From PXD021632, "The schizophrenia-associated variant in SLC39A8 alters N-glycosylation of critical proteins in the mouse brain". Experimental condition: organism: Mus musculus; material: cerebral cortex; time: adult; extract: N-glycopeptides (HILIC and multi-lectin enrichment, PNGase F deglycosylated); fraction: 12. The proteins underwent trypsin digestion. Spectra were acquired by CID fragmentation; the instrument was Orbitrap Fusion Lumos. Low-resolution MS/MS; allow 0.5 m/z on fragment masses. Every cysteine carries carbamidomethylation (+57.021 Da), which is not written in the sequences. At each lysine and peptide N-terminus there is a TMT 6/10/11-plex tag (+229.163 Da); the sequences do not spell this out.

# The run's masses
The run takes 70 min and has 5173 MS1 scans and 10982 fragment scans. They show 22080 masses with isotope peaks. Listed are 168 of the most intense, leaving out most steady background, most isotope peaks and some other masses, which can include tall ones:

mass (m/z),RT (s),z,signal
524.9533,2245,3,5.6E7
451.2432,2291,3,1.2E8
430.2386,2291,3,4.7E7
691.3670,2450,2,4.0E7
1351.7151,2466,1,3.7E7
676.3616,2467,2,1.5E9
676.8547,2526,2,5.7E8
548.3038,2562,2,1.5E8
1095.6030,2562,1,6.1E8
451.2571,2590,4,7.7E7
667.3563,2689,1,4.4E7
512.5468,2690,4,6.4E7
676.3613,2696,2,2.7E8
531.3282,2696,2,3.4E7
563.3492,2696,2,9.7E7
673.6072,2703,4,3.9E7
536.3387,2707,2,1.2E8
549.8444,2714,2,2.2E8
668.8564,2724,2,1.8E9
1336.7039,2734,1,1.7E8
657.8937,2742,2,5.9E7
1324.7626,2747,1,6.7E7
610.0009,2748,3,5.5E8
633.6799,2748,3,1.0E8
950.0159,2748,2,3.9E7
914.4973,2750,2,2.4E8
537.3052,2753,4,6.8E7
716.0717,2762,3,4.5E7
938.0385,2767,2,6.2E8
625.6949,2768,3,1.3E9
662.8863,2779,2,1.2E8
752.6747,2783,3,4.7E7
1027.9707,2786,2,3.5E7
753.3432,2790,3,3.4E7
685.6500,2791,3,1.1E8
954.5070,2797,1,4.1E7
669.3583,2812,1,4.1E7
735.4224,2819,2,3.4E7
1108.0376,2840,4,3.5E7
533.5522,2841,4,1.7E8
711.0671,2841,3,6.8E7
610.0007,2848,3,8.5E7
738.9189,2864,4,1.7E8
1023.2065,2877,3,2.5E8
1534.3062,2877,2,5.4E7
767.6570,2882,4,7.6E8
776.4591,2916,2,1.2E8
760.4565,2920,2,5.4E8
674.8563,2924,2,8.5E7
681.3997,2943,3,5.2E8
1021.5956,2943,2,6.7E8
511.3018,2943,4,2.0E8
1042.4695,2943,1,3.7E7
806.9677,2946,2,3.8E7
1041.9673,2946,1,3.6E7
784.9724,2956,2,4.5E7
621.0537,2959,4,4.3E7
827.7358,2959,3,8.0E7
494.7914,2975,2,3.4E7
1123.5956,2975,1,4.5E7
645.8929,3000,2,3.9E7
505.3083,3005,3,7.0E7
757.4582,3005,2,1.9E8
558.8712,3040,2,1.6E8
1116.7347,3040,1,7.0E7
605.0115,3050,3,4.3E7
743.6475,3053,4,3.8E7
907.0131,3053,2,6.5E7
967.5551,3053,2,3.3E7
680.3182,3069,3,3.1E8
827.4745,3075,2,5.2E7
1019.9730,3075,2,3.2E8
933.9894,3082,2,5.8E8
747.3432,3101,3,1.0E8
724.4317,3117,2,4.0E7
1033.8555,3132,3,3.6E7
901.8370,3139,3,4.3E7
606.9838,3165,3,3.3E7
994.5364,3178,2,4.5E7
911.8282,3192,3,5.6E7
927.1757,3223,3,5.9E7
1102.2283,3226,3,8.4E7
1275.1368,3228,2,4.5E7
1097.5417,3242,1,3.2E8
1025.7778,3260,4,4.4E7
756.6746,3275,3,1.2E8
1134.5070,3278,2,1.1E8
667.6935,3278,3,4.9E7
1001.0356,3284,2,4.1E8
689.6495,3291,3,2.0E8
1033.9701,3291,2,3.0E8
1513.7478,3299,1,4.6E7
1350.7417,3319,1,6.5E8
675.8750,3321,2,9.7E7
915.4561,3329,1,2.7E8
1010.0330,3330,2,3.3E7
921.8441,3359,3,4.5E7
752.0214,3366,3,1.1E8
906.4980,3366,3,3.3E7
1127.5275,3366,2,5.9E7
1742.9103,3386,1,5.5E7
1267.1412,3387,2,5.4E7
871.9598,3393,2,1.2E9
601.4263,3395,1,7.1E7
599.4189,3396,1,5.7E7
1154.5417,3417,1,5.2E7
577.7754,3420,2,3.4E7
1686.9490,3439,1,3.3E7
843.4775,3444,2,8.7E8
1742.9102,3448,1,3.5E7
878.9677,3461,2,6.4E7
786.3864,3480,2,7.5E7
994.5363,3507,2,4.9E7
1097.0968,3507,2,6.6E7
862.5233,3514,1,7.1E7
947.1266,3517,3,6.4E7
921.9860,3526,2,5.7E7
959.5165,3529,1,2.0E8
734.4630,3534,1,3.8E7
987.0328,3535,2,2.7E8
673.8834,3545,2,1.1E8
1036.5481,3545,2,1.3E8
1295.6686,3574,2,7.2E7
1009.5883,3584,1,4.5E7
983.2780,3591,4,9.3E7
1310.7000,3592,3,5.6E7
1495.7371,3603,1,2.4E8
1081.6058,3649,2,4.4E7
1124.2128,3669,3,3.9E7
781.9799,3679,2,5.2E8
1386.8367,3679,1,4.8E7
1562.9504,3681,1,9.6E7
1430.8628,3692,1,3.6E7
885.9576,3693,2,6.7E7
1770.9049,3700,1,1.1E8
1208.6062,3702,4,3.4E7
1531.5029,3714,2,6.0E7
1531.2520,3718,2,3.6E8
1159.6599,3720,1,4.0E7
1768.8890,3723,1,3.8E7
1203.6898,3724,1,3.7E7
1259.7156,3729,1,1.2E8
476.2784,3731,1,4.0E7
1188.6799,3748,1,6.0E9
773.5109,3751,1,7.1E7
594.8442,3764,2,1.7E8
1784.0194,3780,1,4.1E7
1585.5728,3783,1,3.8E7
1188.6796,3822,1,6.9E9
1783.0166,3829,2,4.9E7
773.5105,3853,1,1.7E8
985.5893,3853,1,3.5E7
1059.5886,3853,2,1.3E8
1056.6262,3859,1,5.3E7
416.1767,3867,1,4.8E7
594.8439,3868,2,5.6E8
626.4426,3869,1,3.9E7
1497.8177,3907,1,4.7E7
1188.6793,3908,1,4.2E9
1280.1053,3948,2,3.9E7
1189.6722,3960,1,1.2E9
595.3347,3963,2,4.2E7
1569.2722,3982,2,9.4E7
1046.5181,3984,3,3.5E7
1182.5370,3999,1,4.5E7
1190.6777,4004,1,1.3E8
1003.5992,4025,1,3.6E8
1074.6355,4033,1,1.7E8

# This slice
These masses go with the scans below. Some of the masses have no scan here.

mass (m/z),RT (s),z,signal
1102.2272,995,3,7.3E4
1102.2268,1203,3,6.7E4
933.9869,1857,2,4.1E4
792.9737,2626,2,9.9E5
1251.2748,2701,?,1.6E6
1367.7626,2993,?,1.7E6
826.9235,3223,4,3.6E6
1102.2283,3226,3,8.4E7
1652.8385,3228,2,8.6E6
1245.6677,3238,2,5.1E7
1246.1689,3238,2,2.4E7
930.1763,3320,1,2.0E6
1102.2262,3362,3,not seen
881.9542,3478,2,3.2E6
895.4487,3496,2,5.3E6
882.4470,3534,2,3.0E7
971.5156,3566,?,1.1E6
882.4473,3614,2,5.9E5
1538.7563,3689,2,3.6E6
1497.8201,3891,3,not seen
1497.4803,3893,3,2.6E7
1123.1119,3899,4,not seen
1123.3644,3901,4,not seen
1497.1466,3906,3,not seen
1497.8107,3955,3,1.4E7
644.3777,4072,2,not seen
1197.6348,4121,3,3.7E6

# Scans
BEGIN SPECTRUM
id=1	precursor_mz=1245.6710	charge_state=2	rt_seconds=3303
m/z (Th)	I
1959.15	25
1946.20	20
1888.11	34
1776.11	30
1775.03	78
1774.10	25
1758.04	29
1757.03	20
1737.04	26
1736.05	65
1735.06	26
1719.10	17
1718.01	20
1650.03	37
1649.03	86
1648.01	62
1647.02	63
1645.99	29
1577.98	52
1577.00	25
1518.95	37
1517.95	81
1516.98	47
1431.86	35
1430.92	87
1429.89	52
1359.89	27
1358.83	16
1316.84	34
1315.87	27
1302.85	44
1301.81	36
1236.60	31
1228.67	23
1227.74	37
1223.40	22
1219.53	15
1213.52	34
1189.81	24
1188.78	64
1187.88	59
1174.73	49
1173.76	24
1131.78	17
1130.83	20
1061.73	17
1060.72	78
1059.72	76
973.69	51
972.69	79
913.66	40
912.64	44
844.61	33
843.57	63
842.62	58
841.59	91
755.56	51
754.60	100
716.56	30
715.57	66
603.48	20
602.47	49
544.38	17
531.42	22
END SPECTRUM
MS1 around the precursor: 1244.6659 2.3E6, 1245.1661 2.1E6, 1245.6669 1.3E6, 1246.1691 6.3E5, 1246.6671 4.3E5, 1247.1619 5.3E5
Potential peptides:
1) LSTAIQESNQGAFASPIQLQR selected as M+2 - 0.70
2) LSTAIQESNQGAFASPIQ[Deamidated]LQR selected as M+1 - 0.05
3) LSTAIQESN[Deamidated]QGAFASPIQLQR selected as M+1 - 0.05
4) LSTAIQESNQGAFASPIQLQ[Deamidated]R selected as M+1 - 0.05
Identified fragments, taking the likeliest candidate: b3 (531.42); y4 (544.38); b4 (602.47); b4 isotope (603.48); b5 (715.57); b5 isotope (716.56); y6 (754.60); y6 isotope (755.56); y7 (841.59); y7 isotope (842.62); b6 (843.57); b6 isotope (844.61); y8 (912.64); b7 (972.69); b7 isotope (973.69); y9 or b8 (1059.72); y10 (1130.83); y10 isotope (1131.78); b9 (1173.76); y11 (1187.88); b10 (1301.81); y12 (1315.87); b11 (1358.83); y13 (1429.89); y14 (1516.98); b13 (1577.00); y15 (1645.99); b15-NH3 (1718.01); b15-NH3 isotope (1719.10); b15 (1735.06); y16-NH3 (1757.03); y16 (1774.10)

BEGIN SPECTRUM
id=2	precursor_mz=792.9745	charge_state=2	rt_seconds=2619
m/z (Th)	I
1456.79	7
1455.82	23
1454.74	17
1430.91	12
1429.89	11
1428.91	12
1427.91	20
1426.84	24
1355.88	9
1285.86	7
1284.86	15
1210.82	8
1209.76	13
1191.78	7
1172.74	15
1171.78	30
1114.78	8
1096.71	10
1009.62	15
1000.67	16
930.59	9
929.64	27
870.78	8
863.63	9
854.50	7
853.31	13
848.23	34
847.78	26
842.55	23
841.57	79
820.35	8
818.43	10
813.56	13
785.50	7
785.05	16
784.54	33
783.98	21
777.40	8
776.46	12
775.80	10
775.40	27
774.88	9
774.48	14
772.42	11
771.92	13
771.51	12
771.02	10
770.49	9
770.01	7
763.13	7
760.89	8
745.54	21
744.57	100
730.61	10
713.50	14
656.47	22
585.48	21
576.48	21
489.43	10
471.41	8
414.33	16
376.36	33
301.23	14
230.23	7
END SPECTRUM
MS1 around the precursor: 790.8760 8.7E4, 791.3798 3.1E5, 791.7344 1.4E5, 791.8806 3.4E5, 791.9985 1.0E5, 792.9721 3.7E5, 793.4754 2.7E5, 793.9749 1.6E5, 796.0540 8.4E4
Potential peptides:
1) AIGNAGQPASIK - 0.99
Identified fragments: b1 (301.23); y1 (376.36); b2 (414.33); b3 (471.41); y2 (489.43); y3 (576.48); b4 (585.48); b5 (656.47); b6 (713.50); y5 (744.57); y5 isotope (745.54); precursor-H2O 2+ (783.98); a7 (813.56); b7 (841.57); b7 isotope (842.55); y7 (929.64); y7 isotope (930.59); y8 (1000.67); b9 (1009.62); b10 (1096.71); y9 (1114.78); y10 (1171.78); y10 isotope (1172.74); b11-H2O (1191.78); b11 (1209.76); b11 isotope (1210.82); y11 (1284.86); y11 isotope (1285.86)

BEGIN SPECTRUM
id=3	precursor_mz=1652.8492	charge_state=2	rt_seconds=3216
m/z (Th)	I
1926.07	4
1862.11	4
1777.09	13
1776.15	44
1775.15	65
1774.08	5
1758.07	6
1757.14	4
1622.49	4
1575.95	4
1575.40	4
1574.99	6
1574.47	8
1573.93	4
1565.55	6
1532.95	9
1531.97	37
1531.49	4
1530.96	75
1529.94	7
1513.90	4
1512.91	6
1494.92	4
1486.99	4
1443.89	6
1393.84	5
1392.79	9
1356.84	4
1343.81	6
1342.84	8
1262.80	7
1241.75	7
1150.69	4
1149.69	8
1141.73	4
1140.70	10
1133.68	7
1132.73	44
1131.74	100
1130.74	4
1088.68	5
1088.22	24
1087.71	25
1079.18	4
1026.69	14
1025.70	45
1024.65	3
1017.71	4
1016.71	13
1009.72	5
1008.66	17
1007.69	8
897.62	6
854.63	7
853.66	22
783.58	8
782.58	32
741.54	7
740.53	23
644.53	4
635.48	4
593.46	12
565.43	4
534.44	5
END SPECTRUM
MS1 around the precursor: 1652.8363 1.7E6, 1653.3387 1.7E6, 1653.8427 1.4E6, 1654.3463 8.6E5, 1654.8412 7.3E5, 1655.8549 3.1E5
Potential peptides:
1) SYIFIYDGNKN[Deamidated]STTTDQN[Deamidated]FTSAK - 0.80
2) SYIFIYDGNKN[Deamidated]STTTDQ[Deamidated]NFTSAK - 0.05
Identified fragments, taking the likeliest candidate: y3 (534.44); a3 (565.43); b3 (593.46); y4 (635.48); b4 (740.53); b4 isotope (741.54); y5 (782.58); y5 isotope (783.58); b5 (853.66); b5 isotope (854.63); y6 (897.62); y7-H2O (1007.69); y7-NH3 (1008.66); y7-NH3 isotope (1009.72); b6 (1016.71); b6 isotope (1017.71); y7 (1025.70); y7 isotope (1026.69); y16 2+ (1087.71); b7 (1131.74); b7 isotope (1132.73); y8 (1140.70); y8 isotope (1141.73); y9 (1241.75); y10 (1342.84); y10 isotope (1343.81); y20 2+ (1356.84); y11 (1443.89); y22 2+ (1494.92); y12-H2O (1512.91); y12 (1530.96); b11-H2O (1757.14); b11-NH3 (1758.07); b11 (1775.15); b11 isotope (1776.15); b12 (1862.11)

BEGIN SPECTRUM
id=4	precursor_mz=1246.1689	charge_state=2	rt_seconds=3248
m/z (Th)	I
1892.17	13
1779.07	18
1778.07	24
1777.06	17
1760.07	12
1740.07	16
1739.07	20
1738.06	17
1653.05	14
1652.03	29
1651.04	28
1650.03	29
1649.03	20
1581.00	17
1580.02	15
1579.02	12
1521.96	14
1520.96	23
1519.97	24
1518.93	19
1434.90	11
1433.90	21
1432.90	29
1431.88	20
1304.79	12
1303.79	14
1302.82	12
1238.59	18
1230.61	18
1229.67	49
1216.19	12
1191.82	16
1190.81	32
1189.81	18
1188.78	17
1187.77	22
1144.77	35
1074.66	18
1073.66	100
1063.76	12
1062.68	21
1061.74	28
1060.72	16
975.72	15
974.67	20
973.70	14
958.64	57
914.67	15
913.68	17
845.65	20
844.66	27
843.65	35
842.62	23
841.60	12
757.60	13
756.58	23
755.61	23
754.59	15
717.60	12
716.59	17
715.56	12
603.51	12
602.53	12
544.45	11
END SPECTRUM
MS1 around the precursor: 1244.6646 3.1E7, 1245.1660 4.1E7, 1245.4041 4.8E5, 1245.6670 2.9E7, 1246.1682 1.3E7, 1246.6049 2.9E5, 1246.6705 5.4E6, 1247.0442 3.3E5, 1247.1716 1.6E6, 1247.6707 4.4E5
Potential peptides:
1) LSTAIQ[Deamidated]ESNQGAFASPIQLQR selected as M+2 - 0.60
Identified fragments: y4 (544.45); b4 (602.53); b5 (715.56); y6 (754.59); y7 (841.60); b7 (973.70); b8 (1060.72); y11 (1187.77); y11 isotope (1188.78); b10 (1302.82); b14 (1649.03)

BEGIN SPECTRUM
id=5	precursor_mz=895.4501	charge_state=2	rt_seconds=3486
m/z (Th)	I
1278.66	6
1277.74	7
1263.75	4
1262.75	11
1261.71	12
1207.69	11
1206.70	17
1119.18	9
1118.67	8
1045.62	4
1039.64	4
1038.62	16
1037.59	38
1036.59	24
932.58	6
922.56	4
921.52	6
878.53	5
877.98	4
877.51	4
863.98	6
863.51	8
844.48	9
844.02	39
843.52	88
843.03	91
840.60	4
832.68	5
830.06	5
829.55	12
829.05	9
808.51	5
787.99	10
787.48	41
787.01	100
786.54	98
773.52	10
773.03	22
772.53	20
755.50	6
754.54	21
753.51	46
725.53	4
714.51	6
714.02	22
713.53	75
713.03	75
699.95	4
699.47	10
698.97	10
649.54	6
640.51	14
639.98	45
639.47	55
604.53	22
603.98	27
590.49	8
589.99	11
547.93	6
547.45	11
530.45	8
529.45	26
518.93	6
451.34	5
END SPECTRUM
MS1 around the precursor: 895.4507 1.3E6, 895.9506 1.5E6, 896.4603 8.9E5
Potential peptides:
1) SPDSHPADGIAFFIS - 0.99
Identified fragments: b3 (529.45); b3 isotope (530.45); b9 2+ (547.45); b10 2+ (603.98); b11 2+ (639.47); b12 2+ (713.03); a5 (725.53); b5 (753.51); y7 (754.54); y7 isotope (755.50); b13 2+ (786.54); b14 2+ (843.03); b7 (921.52); b8 (1036.59); y10 (1037.59); y10 isotope (1038.62); b10 (1206.70); b10 isotope (1207.69); y12 (1261.71); y12 isotope (1262.75); b11 (1277.74); b11 isotope (1278.66)

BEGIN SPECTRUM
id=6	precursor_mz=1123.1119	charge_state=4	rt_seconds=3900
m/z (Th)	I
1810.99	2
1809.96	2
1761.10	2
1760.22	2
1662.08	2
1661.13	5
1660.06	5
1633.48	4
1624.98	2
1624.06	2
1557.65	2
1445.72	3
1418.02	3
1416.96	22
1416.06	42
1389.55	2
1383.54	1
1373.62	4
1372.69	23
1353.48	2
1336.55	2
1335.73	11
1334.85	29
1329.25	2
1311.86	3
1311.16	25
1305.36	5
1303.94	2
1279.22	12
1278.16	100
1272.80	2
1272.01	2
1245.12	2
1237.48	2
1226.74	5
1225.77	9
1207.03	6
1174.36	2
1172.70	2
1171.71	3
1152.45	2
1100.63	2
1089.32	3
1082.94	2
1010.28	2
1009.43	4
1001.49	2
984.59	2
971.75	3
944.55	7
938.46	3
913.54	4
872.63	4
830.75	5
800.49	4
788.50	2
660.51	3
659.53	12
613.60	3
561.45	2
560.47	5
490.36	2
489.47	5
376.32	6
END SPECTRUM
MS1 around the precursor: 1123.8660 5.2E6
Potential peptides:
1) NNEGGVIAQLPSDVTSFN[Deamidated]QTGLKPGEEYIVNVVALK - 0.30
2) NNEGGVIAQLPSDVTSFNQ[Deamidated]TGLKPGEEYIVNVVALK - 0.25
3) NNEGGVIAQ[Deamidated]LPSDVTSFNQTGLKPGEEYIVNVVALK - 0.20
Identified fragments, taking the likeliest candidate: y1 (376.32); y2 (489.47); y2 isotope (490.36); y3 (560.47); y3 isotope (561.45); y4 (659.53); y4 isotope (660.51); b6 (800.49); y13 2+ (830.75); y6 (872.63); b7 (913.54); y7 (971.75); b8 (984.59); b21-H2O 2+ (1171.71); b10 (1225.77); b10 isotope (1226.74); b22 2+ (1237.48); b23 2+ (1416.06); y13 (1660.06); y13 isotope (1661.13)

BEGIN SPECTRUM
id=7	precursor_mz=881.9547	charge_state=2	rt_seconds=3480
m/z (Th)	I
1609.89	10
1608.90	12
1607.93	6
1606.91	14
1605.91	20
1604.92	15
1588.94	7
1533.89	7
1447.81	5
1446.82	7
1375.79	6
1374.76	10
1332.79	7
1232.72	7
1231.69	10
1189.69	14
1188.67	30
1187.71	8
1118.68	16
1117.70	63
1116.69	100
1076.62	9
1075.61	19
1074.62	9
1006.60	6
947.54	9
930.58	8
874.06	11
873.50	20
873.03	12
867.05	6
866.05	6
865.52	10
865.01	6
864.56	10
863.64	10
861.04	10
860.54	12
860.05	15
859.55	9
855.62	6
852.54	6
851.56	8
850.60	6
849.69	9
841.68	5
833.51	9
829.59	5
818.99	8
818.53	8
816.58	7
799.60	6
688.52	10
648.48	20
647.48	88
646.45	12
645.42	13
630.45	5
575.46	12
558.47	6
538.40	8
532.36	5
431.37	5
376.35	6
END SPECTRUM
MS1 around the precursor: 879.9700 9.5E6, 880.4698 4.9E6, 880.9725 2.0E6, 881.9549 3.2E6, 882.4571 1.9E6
Potential peptides:
1) SNTDWNQLWTLR - 0.99
Identified fragments: b2 (431.37); b3 (532.36); y4-NH3 (558.47); y4 (575.46); b4-NH3 (630.45); b4 (647.48); b4 isotope (648.48); y5 (688.52); y6-NH3 (799.60); y6 (816.58); b5 (833.51); precursor-H2O 2+ (873.03); y7 (930.58); b6 (947.54); b7 (1075.61); b7 isotope (1076.62); y8 (1116.69); y8 isotope (1117.70); b8 (1188.67); b8 isotope (1189.69); y9 (1231.69); y9 isotope (1232.72); y10 (1332.79); b9 (1374.76); b9 isotope (1375.79); y11 (1446.82); b11 (1588.94)

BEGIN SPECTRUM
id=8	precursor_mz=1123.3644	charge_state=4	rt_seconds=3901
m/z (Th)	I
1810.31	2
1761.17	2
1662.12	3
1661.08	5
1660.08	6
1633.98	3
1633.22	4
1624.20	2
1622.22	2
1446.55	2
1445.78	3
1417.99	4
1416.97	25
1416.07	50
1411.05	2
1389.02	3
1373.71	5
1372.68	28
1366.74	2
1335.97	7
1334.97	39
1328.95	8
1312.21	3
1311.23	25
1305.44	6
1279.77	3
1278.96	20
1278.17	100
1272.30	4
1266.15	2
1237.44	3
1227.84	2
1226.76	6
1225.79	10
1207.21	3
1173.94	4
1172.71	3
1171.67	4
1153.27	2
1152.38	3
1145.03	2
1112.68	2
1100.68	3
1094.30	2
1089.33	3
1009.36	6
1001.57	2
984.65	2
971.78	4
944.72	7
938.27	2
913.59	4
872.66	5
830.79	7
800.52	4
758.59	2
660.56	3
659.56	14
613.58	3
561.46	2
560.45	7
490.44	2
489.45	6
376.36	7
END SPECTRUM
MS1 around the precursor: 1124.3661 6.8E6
Potential peptides:
1) NNEGGVIAQLPSDVTSFN[Deamidated]QTGLKPGEEYIVNVVALK selected as M+1 - 0.65
2) NNEGGVIAQLPSDVTSFNQ[Deamidated]TGLKPGEEYIVNVVALK selected as M+1 - 0.20
Identified fragments, taking the likeliest candidate: y1 (376.36); y2 (489.45); y2 isotope (490.44); y3 (560.45); y3 isotope (561.46); y4 (659.56); y4 isotope (660.56); y5 (758.59); b6 (800.52); y13 2+ (830.79); y6 (872.66); b7 (913.59); y7 (971.78); b8 (984.65); y14 2+ (1009.36); y16 2+ (1094.30); b9 (1112.68); b20 2+ (1152.38); b21-H2O 2+ (1171.67); b10 (1225.79); b10 isotope (1226.76); b22 2+ (1237.44); b23 2+ (1416.07); y26 2+ (1633.22); y13 (1660.08); y13 isotope (1661.08)

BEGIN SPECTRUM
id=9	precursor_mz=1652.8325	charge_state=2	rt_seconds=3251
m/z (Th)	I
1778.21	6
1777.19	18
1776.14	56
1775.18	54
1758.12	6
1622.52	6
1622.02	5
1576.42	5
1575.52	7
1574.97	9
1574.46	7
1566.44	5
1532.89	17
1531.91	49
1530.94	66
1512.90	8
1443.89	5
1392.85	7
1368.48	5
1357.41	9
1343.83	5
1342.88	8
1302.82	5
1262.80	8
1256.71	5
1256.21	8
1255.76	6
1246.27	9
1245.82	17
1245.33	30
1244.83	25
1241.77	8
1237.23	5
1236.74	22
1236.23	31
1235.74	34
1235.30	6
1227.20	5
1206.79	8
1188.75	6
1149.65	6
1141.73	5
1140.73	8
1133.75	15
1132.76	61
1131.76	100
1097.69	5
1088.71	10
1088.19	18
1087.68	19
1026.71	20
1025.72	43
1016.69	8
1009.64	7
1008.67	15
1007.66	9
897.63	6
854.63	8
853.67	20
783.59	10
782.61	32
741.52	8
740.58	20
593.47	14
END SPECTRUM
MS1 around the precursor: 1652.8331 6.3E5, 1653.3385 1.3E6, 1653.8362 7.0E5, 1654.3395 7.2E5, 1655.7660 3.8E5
Potential peptides:
1) SYIFIYDGNKN[Deamidated]STTTDQN[Deamidated]FTSAK - 0.90
2) SYIFIYDGNKN[Deamidated]STTTDQ[Deamidated]NFTSAK - 0.10
Identified fragments, taking the likeliest candidate: b3 (593.47); b4 (740.58); b4 isotope (741.52); y5 (782.61); y5 isotope (783.59); b5 (853.67); b5 isotope (854.63); y6 (897.63); y7-H2O (1007.66); y7-NH3 (1008.67); y7-NH3 isotope (1009.64); b6 (1016.69); y7 (1025.72); y7 isotope (1026.71); y16 2+ (1087.68); b7 (1131.76); b7 isotope (1132.76); y8 (1140.73); y8 isotope (1141.73); b8 (1188.75); y9 (1241.77); b9 (1302.82); y10 (1342.88); y10 isotope (1343.83); y11 (1443.89); y12-H2O (1512.90); y12 (1530.94); y12 isotope (1531.91); b11-NH3 (1758.12); b11 (1775.18); b11 isotope (1776.14)

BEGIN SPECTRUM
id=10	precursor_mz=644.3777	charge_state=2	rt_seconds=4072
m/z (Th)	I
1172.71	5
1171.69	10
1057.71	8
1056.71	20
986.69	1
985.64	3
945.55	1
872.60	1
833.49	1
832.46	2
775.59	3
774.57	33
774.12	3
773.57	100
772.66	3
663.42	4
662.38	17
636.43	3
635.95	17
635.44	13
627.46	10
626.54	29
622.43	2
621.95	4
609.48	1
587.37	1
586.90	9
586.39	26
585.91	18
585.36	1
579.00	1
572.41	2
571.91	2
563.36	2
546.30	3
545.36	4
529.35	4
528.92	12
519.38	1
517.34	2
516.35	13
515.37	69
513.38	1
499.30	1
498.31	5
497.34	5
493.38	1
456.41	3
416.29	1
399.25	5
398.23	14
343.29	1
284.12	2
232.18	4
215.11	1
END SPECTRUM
Potential peptides:
1) LLGLFPDANV - 0.99
Identified fragments: y2 (232.18); b2 (456.41); y5-H2O (497.34); y5-NH3 (498.31); y5-NH3 isotope (499.30); y5 (515.37); y5 isotope (516.35); b4 (626.54); b4 isotope (627.46); precursor-H2O 2+ (635.44); y6 (662.38); y6 isotope (663.42); b5 (773.57); y8 (832.46); y8 isotope (833.49); b7 (985.64); b7 isotope (986.69); b8 (1056.71); b8 isotope (1057.71)

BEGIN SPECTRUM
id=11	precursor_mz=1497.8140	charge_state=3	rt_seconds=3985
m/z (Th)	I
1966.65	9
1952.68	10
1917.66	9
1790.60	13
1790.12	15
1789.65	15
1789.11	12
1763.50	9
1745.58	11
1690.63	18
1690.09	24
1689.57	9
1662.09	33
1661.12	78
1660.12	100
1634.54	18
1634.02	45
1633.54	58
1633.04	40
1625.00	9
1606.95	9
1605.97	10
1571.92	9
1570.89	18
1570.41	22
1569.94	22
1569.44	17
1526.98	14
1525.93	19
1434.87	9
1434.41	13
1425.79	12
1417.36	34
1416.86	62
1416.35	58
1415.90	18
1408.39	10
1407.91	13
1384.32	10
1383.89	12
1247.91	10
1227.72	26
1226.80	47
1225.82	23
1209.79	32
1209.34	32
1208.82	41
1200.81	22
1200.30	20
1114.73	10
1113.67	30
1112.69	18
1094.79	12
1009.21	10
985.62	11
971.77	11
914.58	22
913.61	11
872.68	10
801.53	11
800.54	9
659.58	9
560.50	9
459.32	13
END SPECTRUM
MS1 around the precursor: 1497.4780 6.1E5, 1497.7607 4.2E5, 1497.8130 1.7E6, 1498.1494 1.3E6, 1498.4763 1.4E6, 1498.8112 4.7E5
Potential peptides:
1) NNEGGVIAQLPSDVTSFN[Deamidated]QTGLKPGEEYIVNVVALK selected as M+2 - 0.55
2) NN[Deamidated]EGGVIAQLPSDVTSFNQTGLKPGEEYIVNVVALK selected as M+2 - 0.15
3) N[Deamidated]NEGGVIAQLPSDVTSFNQTGLKPGEEYIVNVVALK selected as M+2 - 0.10
4) NNEGGVIAQLPSDVTSFNQ[Deamidated]TGLKPGEEYIVNVVALK selected as M+2 - 0.05
Identified fragments, taking the likeliest candidate: y3 (560.50); y4 (659.58); b6 (800.54); y6 (872.68); b7 (913.61); y7 (971.77); y14 2+ (1009.21); b9 (1112.69); y18 2+ (1208.82); b10 (1225.82); y9 (1247.91); b23 2+ (1415.90); b14-H2O (1605.97); b14-H2O isotope (1606.95); y26 2+ (1633.04); y13 (1660.12); y13 isotope (1661.12); y27 2+ (1689.57); y29 2+ (1789.11)

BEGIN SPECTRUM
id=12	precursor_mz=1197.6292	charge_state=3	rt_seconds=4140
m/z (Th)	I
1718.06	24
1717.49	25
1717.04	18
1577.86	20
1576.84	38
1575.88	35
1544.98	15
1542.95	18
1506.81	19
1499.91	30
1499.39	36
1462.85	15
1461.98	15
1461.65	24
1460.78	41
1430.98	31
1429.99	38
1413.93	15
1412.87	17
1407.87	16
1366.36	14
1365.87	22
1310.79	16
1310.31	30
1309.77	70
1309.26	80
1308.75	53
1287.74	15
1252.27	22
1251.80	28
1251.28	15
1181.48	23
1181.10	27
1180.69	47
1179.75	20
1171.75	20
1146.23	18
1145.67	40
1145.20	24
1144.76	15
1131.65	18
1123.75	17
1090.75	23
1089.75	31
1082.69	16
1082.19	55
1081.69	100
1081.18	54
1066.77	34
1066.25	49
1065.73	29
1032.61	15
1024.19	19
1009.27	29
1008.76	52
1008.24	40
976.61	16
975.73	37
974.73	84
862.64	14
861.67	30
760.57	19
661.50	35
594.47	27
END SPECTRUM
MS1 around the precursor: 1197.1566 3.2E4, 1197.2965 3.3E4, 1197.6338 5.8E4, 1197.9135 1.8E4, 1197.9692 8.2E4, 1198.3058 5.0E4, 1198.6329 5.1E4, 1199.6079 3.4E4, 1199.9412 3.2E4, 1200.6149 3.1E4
Potential peptides:
1) NYSPYYN[Deamidated]TIDDLKDQIVDLTVGNNK - 0.45
2) NYSPYYNTIDDLKDQ[Deamidated]IVDLTVGNNK - 0.30
Identified fragments, taking the likeliest candidate: b3 (594.47); y4 (661.50); y5 (760.57); y6 (861.67); y6 isotope (862.64); y7 (974.73); y7 isotope (975.73); y14 2+ (1008.24); b13 2+ (1024.19); y15 2+ (1065.73); b14 2+ (1081.69); y8 (1089.75); y8 isotope (1090.75); b15 2+ (1145.67); y9-NH3 (1171.75); y17 2+ (1179.75); b17 2+ (1251.80); y19 2+ (1287.74); b18 2+ (1309.26); b19 2+ (1365.87); y11-NH3 (1412.87); y11-NH3 isotope (1413.93); y11 (1429.99); y11 isotope (1430.98); y22 2+ (1499.39); y12 (1544.98); b11 (1576.84); b11 isotope (1577.86)

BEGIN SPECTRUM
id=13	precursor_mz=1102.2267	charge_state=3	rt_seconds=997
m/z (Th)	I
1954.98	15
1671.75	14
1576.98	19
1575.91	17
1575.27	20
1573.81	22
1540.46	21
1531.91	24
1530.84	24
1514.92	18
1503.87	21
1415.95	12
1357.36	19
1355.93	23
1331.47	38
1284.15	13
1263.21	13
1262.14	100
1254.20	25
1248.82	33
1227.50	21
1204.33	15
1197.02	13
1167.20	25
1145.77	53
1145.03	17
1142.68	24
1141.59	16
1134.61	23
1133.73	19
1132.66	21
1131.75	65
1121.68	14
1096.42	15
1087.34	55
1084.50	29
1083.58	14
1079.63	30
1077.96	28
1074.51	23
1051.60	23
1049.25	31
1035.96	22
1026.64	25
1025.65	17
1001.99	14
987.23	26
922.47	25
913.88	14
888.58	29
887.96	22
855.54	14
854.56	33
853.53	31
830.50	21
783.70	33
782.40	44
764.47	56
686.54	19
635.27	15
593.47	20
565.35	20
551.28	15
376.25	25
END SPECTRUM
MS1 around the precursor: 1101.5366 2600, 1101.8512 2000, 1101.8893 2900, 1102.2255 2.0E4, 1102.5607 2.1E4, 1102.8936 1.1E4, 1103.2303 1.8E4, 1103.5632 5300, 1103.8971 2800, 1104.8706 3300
Same neutral mass as scan 9, at another charge, but 38 min earlier. Shared peaks include that scan's b3, b5, y5, y7, y12 and y16 2+.
Potential peptides:
1) SYIFIYDGNKN[Deamidated]STTTDQN[Deamidated]FTSAK - 0.60
2) SYIFIYDGNKNSTTTDQ[Deamidated]N[Deamidated]FTSAK - 0.30
Identified fragments, taking the likeliest candidate: y1 (376.25); a3 (565.35); b3 (593.47); y4 (635.27); y5 (782.40); b10 2+ (830.50); b5 (853.53); b11 2+ (887.96); b12-H2O 2+ (922.47); y14 2+ (1001.99); y7 (1025.65); y16 2+ (1087.34); precursor-H2O 3+ (1096.42); b7 or b16-H2O 2+ (1131.75); y17 2+ (1145.03); b18 2+ (1262.14); y12 (1530.84); y12 isotope (1531.91)

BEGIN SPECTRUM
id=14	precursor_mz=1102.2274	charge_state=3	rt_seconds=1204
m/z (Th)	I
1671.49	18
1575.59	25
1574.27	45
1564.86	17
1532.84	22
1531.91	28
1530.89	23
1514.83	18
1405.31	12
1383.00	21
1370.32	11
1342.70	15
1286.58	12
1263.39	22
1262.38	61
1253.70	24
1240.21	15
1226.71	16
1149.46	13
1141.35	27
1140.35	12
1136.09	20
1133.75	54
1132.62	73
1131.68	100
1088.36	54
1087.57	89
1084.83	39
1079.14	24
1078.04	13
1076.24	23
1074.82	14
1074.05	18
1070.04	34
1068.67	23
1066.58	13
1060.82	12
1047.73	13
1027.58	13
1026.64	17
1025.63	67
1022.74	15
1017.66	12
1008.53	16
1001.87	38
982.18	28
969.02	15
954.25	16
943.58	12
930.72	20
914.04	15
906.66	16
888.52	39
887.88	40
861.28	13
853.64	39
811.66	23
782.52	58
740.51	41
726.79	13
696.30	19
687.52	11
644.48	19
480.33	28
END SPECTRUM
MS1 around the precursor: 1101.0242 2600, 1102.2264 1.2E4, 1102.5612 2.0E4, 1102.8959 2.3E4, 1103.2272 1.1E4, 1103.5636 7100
Potential peptides:
1) SYIFIYDGN[Deamidated]KNSTTTDQN[Deamidated]FTSAK - 0.40
2) SYIFIYDGNKN[Deamidated]STTTDQN[Deamidated]FTSAK - 0.40
3) SYIFIYDGN[Deamidated]KNSTTTDQ[Deamidated]NFTSAK - 0.05
4) SYIFIYDGNKN[Deamidated]STTTDQ[Deamidated]NFTSAK - 0.05
Identified fragments, taking the likeliest candidate: b2 (480.33); b4 (740.51); y5 (782.52); b5 (853.64); b11 2+ (887.88); b13 2+ (982.18); y14 2+ (1001.87); y7 (1025.63); y7 isotope (1026.64); y16 2+ (1087.57); b7 (1131.68); b7 isotope (1132.62); y17-H2O 2+ (1136.09); y18 2+ (1226.71); b18 2+ (1262.38); y10 (1342.70); y12 (1530.89)

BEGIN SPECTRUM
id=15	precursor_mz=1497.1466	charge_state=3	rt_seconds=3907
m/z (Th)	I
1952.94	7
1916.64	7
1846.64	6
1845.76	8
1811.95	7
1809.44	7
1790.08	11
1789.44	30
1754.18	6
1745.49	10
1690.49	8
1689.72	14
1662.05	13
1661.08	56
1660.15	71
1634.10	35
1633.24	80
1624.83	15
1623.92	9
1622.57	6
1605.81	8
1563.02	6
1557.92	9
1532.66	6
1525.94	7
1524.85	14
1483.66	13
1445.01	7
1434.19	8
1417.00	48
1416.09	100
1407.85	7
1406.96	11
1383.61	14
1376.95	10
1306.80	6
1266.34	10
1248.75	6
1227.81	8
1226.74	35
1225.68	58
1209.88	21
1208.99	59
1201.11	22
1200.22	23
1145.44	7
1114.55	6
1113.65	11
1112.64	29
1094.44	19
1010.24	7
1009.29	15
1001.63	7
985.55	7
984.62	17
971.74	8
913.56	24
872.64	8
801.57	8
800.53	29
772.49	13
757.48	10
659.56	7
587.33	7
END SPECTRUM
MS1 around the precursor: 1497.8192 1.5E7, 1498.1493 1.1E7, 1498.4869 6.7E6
Potential peptides:
1) NNEGGVIAQLPSDVTSFN[Deamidated]QTGLKPGEEYIVNVVALK - 0.70
2) NNEGGVIAQLPSDVTSFNQ[Deamidated]TGLKPGEEYIVNVVALK - 0.25
Identified fragments, taking the likeliest candidate: b3 (587.33); y4 (659.56); a6 (772.49); b6 (800.53); b6 isotope (801.57); y6 (872.64); b7 (913.56); y7 (971.74); b8 (984.62); b8 isotope (985.55); y14 2+ (1009.29); y16 2+ (1094.44); b9 (1112.64); b9 isotope (1113.65); y18 2+ (1208.99); b10 (1225.68); b10 isotope (1226.74); y19 2+ (1266.34); y10 (1376.95); y21 2+ (1383.61); b23-H2O 2+ (1406.96); b23 2+ (1416.09); y22 2+ (1434.19); y23 2+ (1483.66); b13 (1524.85); b13 isotope (1525.94); y12 (1563.02); b14-H2O (1605.81); b14 (1623.92); y26 2+ (1633.24); y13 (1660.15); y13 isotope (1661.08); y27 2+ (1689.72); y29 2+ (1789.44); b30 2+ (1809.44); b16 (1811.95); y30 2+ (1845.76)

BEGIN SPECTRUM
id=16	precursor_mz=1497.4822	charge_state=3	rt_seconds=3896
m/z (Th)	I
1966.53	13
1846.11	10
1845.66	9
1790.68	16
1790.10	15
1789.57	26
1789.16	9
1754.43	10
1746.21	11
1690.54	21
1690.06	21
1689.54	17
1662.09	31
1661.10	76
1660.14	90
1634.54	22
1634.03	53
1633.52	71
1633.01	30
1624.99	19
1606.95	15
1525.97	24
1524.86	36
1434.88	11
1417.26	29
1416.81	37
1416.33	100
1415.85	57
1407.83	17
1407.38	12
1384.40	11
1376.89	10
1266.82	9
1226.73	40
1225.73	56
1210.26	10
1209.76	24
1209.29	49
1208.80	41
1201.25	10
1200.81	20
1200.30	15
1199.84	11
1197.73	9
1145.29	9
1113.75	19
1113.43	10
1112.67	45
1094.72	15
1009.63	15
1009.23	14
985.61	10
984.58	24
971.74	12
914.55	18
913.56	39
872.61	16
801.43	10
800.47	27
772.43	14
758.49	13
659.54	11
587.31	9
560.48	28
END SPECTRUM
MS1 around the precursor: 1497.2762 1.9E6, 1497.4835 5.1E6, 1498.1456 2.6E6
Potential peptides:
1) NNEGGVIAQLPSDVTSFN[Deamidated]QTGLKPGEEYIVNVVALK selected as M+1 - 0.65
2) NNEGGVIAQLPSDVTSFN[Deamidated]Q[Deamidated]TGLKPGEEYIVNVVALK - 0.10
Identified fragments, taking the likeliest candidate: y3 (560.48); b3 (587.31); y4 (659.54); y5 (758.49); b6 (800.47); b6 isotope (801.43); y6 (872.61); b7 (913.56); b7 isotope (914.55); y7 (971.74); b8 (984.58); b8 isotope (985.61); y14 2+ (1009.23); b9 (1112.67); a10 (1197.73); y18-H2O 2+ (1199.84); y18 2+ (1208.80); b10 (1225.73); b10 isotope (1226.73); y10 (1376.89); b23 2+ (1415.85); b13 (1524.86); b13 isotope (1525.97); b14-NH3 (1606.95); y26 2+ (1633.01); y13 (1660.14); y13 isotope (1661.10); y27 2+ (1689.54); y29 2+ (1789.16); y30 2+ (1845.66)

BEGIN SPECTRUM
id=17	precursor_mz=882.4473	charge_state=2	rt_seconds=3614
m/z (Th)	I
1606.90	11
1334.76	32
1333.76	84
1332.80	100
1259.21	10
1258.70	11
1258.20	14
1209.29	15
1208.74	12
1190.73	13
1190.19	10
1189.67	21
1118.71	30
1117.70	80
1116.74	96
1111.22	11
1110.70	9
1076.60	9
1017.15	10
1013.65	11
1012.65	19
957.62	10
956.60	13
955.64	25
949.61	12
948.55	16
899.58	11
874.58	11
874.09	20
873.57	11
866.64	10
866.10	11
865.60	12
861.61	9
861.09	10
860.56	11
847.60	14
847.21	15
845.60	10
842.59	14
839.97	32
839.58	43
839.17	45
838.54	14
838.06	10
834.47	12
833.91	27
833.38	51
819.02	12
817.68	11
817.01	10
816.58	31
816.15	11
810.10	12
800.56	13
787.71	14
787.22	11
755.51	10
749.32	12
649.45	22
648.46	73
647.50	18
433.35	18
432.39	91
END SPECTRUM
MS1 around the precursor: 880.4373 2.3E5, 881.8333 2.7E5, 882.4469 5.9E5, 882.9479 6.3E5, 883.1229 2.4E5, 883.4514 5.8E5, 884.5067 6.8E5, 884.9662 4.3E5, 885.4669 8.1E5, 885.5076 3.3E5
Compared with scan 7, this peptide measures about 0.99 Da heavier. Recurring here: scan 7's y6, y8 and y10.
Potential peptides:
1) SN[Deamidated]TDWNQLWTLR - 0.85
2) SNTDWN[Deamidated]QLWTLR - 0.10
Identified fragments, taking the likeliest candidate: b2 (432.39); b2 isotope (433.35); b4 (648.46); b4 isotope (649.45); y6 (816.58); b5 (834.47); precursor-H2O 2+ (873.57); b6 (948.55); b6 isotope (949.61); b7 (1076.60); y8 (1116.74); y8 isotope (1117.70); b8 (1189.67); y10 (1332.80); y10 isotope (1333.76)

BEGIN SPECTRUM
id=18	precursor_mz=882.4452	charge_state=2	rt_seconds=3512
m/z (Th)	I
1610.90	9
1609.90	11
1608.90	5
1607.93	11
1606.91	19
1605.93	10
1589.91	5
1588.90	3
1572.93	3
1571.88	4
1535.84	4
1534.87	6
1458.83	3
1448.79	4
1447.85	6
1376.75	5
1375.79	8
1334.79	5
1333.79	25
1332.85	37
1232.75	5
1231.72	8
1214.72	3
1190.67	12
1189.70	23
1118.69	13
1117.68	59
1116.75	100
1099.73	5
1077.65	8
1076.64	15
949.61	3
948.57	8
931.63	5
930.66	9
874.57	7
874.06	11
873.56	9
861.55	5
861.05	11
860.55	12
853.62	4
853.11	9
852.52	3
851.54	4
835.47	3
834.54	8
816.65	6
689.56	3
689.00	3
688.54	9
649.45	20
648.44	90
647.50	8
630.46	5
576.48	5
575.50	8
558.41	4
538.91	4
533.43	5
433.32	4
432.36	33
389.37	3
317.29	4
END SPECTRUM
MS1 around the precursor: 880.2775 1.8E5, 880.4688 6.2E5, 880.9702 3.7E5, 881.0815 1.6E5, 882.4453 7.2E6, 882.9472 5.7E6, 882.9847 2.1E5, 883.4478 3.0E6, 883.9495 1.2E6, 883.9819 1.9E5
Same precursor as scan 17, but 2 min earlier. Shared peaks include scan 17's b4, b5, b6, b7, b8, y6, y8 and y10.
Potential peptides:
1) SN[Deamidated]TDWNQLWTLR - 0.99
Identified fragments: b1 (317.29); y3 (389.37); b2 (432.36); b2 isotope (433.32); b3 (533.43); y4-NH3 (558.41); y4 (575.50); b4-H2O (630.46); b4 (648.44); b4 isotope (649.45); y5 (688.54); y6 (816.65); b5 (834.54); b5 isotope (835.47); precursor-H2O 2+ (873.56); y7 (930.66); b6 (948.57); b6 isotope (949.61); b7 (1076.64); b7 isotope (1077.65); y8-NH3 (1099.73); y8 (1116.75); y8 isotope (1117.68); b8 (1189.70); b8 isotope (1190.67); y9-NH3 (1214.72); y9 (1231.72); y9 isotope (1232.75); y10 (1332.85); y10 isotope (1333.79); b9 (1375.79); b9 isotope (1376.75); y11 (1447.85); b10-H2O (1458.83); b11-H2O (1571.88); b11 (1589.91)

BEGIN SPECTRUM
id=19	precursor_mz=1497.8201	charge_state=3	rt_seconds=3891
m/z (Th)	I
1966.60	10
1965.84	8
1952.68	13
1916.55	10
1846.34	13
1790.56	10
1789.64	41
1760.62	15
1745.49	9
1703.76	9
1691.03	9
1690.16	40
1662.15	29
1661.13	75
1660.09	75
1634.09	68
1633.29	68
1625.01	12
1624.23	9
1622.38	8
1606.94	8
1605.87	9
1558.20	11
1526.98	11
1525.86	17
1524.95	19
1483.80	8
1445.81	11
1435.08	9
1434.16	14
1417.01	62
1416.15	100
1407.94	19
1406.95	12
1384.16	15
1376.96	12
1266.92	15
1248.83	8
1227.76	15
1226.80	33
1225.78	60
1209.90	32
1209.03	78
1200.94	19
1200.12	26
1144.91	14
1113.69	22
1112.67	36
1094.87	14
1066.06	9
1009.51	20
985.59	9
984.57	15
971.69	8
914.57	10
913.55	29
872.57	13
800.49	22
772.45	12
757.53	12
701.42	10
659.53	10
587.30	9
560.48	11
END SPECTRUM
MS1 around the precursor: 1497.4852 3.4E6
Potential peptides:
1) NNEGGVIAQLPSDVTSFN[Deamidated]QTGLKPGEEYIVNVVALK selected as M+2 - 0.75
2) NNEGGVIAQLPSDVTSFNQ[Deamidated]TGLKPGEEYIVNVVALK selected as M+2 - 0.10
Identified fragments, taking the likeliest candidate: y3 (560.48); b3 (587.30); y4 (659.53); b5 (701.42); a6 (772.45); b6 (800.49); y6 (872.57); b7 (913.55); b7 isotope (914.57); y7 (971.69); b8 (984.57); b8 isotope (985.59); b9 (1112.67); b9 isotope (1113.69); y17 2+ (1144.91); y18 2+ (1209.03); b10 (1225.78); b10 isotope (1226.80); y10 (1376.96); b23-H2O 2+ (1406.95); b23 2+ (1416.15); y22 2+ (1434.16); b13 (1524.95); b13 isotope (1525.86); b14-H2O (1605.87); y26 2+ (1633.29); y13 (1660.09); y13 isotope (1661.13); b28 2+ (1703.76); b33 2+ (1965.84)

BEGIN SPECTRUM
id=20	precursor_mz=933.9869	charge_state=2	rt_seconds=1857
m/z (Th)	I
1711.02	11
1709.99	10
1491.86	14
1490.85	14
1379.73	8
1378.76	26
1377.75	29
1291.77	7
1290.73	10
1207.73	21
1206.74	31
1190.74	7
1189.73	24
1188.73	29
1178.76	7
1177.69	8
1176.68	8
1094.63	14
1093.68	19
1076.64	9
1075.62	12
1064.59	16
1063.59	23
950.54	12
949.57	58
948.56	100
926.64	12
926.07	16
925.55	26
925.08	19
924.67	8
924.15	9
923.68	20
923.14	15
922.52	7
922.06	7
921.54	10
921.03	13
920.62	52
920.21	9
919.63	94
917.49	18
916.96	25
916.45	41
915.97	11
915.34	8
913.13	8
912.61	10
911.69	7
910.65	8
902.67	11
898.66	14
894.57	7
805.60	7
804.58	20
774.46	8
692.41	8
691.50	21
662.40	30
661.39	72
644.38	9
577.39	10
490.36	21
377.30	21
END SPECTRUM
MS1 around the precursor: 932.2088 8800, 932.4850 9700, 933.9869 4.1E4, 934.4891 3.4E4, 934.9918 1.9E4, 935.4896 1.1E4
Potential peptides:
1) FISNIDSSIPSGSTGR - 0.99
Identified fragments: b1 (377.30); b2 (490.36); b3 (577.39); y7-NH3 (644.38); y7 (661.39); y7 isotope (662.40); b4 (691.50); b4 isotope (692.41); y8 (774.46); b5 (804.58); b5 isotope (805.60); b6-NH3 (902.67); b6 (919.63); precursor-H2O 2+ (925.08); y10 (948.56); y10 isotope (949.57); y11 (1063.59); y11 isotope (1064.59); b8-H2O (1075.62); b8 (1093.68); b8 isotope (1094.63); y12 (1176.68); b9-H2O (1188.73); b9 (1206.74); b9 isotope (1207.73); y13 (1290.73); y13 isotope (1291.77); y14 (1377.75); y14 isotope (1378.76); y15 (1490.85); y15 isotope (1491.86)

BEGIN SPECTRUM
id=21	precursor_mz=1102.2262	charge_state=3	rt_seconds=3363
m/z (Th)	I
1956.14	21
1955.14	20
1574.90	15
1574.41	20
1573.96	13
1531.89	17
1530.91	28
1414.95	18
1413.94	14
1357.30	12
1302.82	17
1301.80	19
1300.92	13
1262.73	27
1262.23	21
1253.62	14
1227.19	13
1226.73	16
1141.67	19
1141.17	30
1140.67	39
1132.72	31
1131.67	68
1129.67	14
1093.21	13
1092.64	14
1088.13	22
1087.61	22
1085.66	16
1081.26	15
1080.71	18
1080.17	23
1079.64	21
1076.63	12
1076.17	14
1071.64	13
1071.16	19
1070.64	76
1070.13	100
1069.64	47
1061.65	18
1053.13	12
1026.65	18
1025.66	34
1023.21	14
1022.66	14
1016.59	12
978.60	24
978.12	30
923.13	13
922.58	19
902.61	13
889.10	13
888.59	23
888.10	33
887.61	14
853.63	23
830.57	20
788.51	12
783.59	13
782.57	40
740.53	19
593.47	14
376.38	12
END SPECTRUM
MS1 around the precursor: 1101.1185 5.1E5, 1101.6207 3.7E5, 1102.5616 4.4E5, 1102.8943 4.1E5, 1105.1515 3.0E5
The same neutral mass as scan 9, at another charge, but 2 min later. Shared peaks include scan 9's b5, b6, b7, y5, y7, y8, y12 and y16 2+.
Potential peptides:
1) SYIFIYDGNKN[Deamidated]STTTDQN[Deamidated]FTSAK - 0.55
2) SYIFIYDGNKNSTTTDQ[Deamidated]N[Deamidated]FTSAK - 0.20
3) SYIFIYDGNKN[Deamidated]STTTDQ[Deamidated]NFTSAK - 0.10
Identified fragments, taking the likeliest candidate: y1 (376.38); b3 (593.47); b4 (740.53); y5 (782.57); y5 isotope (783.59); b10 2+ (830.57); b5 (853.63); b11 2+ (888.10); b12-H2O 2+ (922.58); b6 (1016.59); y7 (1025.66); y7 isotope (1026.65); y16 2+ (1087.61); b7 (1131.67); b7 isotope (1132.72); y8 (1140.67); y18 2+ (1226.73); b18 2+ (1262.23); y12 (1530.91); y12 isotope (1531.89)

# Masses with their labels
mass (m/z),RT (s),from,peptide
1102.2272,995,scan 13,SYIFIYDGNKN[Deamidated]STTTDQN[Deamidated]FTSAK (site uncertain)
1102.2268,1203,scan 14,SYIFIYDGN[Deamidated]KNSTTTDQN[Deamidated]FTSAK (site uncertain)
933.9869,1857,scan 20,FISNIDSSIPSGSTGR
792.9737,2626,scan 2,AIGNAGQPASIK
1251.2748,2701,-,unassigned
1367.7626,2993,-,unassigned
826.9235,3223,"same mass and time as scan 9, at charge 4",SYIFIYDGNKN[Deamidated]STTTDQN[Deamidated]FTSAK (site uncertain)
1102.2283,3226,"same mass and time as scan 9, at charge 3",SYIFIYDGNKN[Deamidated]STTTDQN[Deamidated]FTSAK (site uncertain)
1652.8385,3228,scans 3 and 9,SYIFIYDGNKN[Deamidated]STTTDQN[Deamidated]FTSAK (site uncertain)
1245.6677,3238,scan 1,LSTAIQESNQGAFASPIQLQR selected as M+2 (uncertain)
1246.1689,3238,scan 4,LSTAIQ[Deamidated]ESNQGAFASPIQLQR selected as M+2 (uncertain)
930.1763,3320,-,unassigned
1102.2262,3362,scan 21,SYIFIYDGNKN[Deamidated]STTTDQN[Deamidated]FTSAK (site uncertain)
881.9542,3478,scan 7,SNTDWNQLWTLR
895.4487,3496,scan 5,SPDSHPADGIAFFIS
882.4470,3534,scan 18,SN[Deamidated]TDWNQLWTLR
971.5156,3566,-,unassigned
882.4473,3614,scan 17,SN[Deamidated]TDWNQLWTLR (site uncertain)
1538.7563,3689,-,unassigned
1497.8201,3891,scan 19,NNEGGVIAQLPSDVTSFN[Deamidated]QTGLKPGEEYIVNVVALK selected as M+2 (uncertain)
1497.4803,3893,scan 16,NNEGGVIAQLPSDVTSFN[Deamidated]QTGLKPGEEYIVNVVALK selected as M+1 (uncertain)
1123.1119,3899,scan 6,NNEGGVIAQLPSDVTSFN[Deamidated]QTGLKPGEEYIVNVVALK (only a guess)
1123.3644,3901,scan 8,NNEGGVIAQLPSDVTSFN[Deamidated]QTGLKPGEEYIVNVVALK selected as M+1 (uncertain)
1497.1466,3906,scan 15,NNEGGVIAQLPSDVTSFN[Deamidated]QTGLKPGEEYIVNVVALK (site uncertain)
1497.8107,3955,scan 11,NNEGGVIAQLPSDVTSFN[Deamidated]QTGLKPGEEYIVNVVALK selected as M+2 (uncertain)
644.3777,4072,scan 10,LLGLFPDANV
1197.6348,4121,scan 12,NYSPYYN[Deamidated]TIDDLKDQIVDLTVGNNK (only a guess)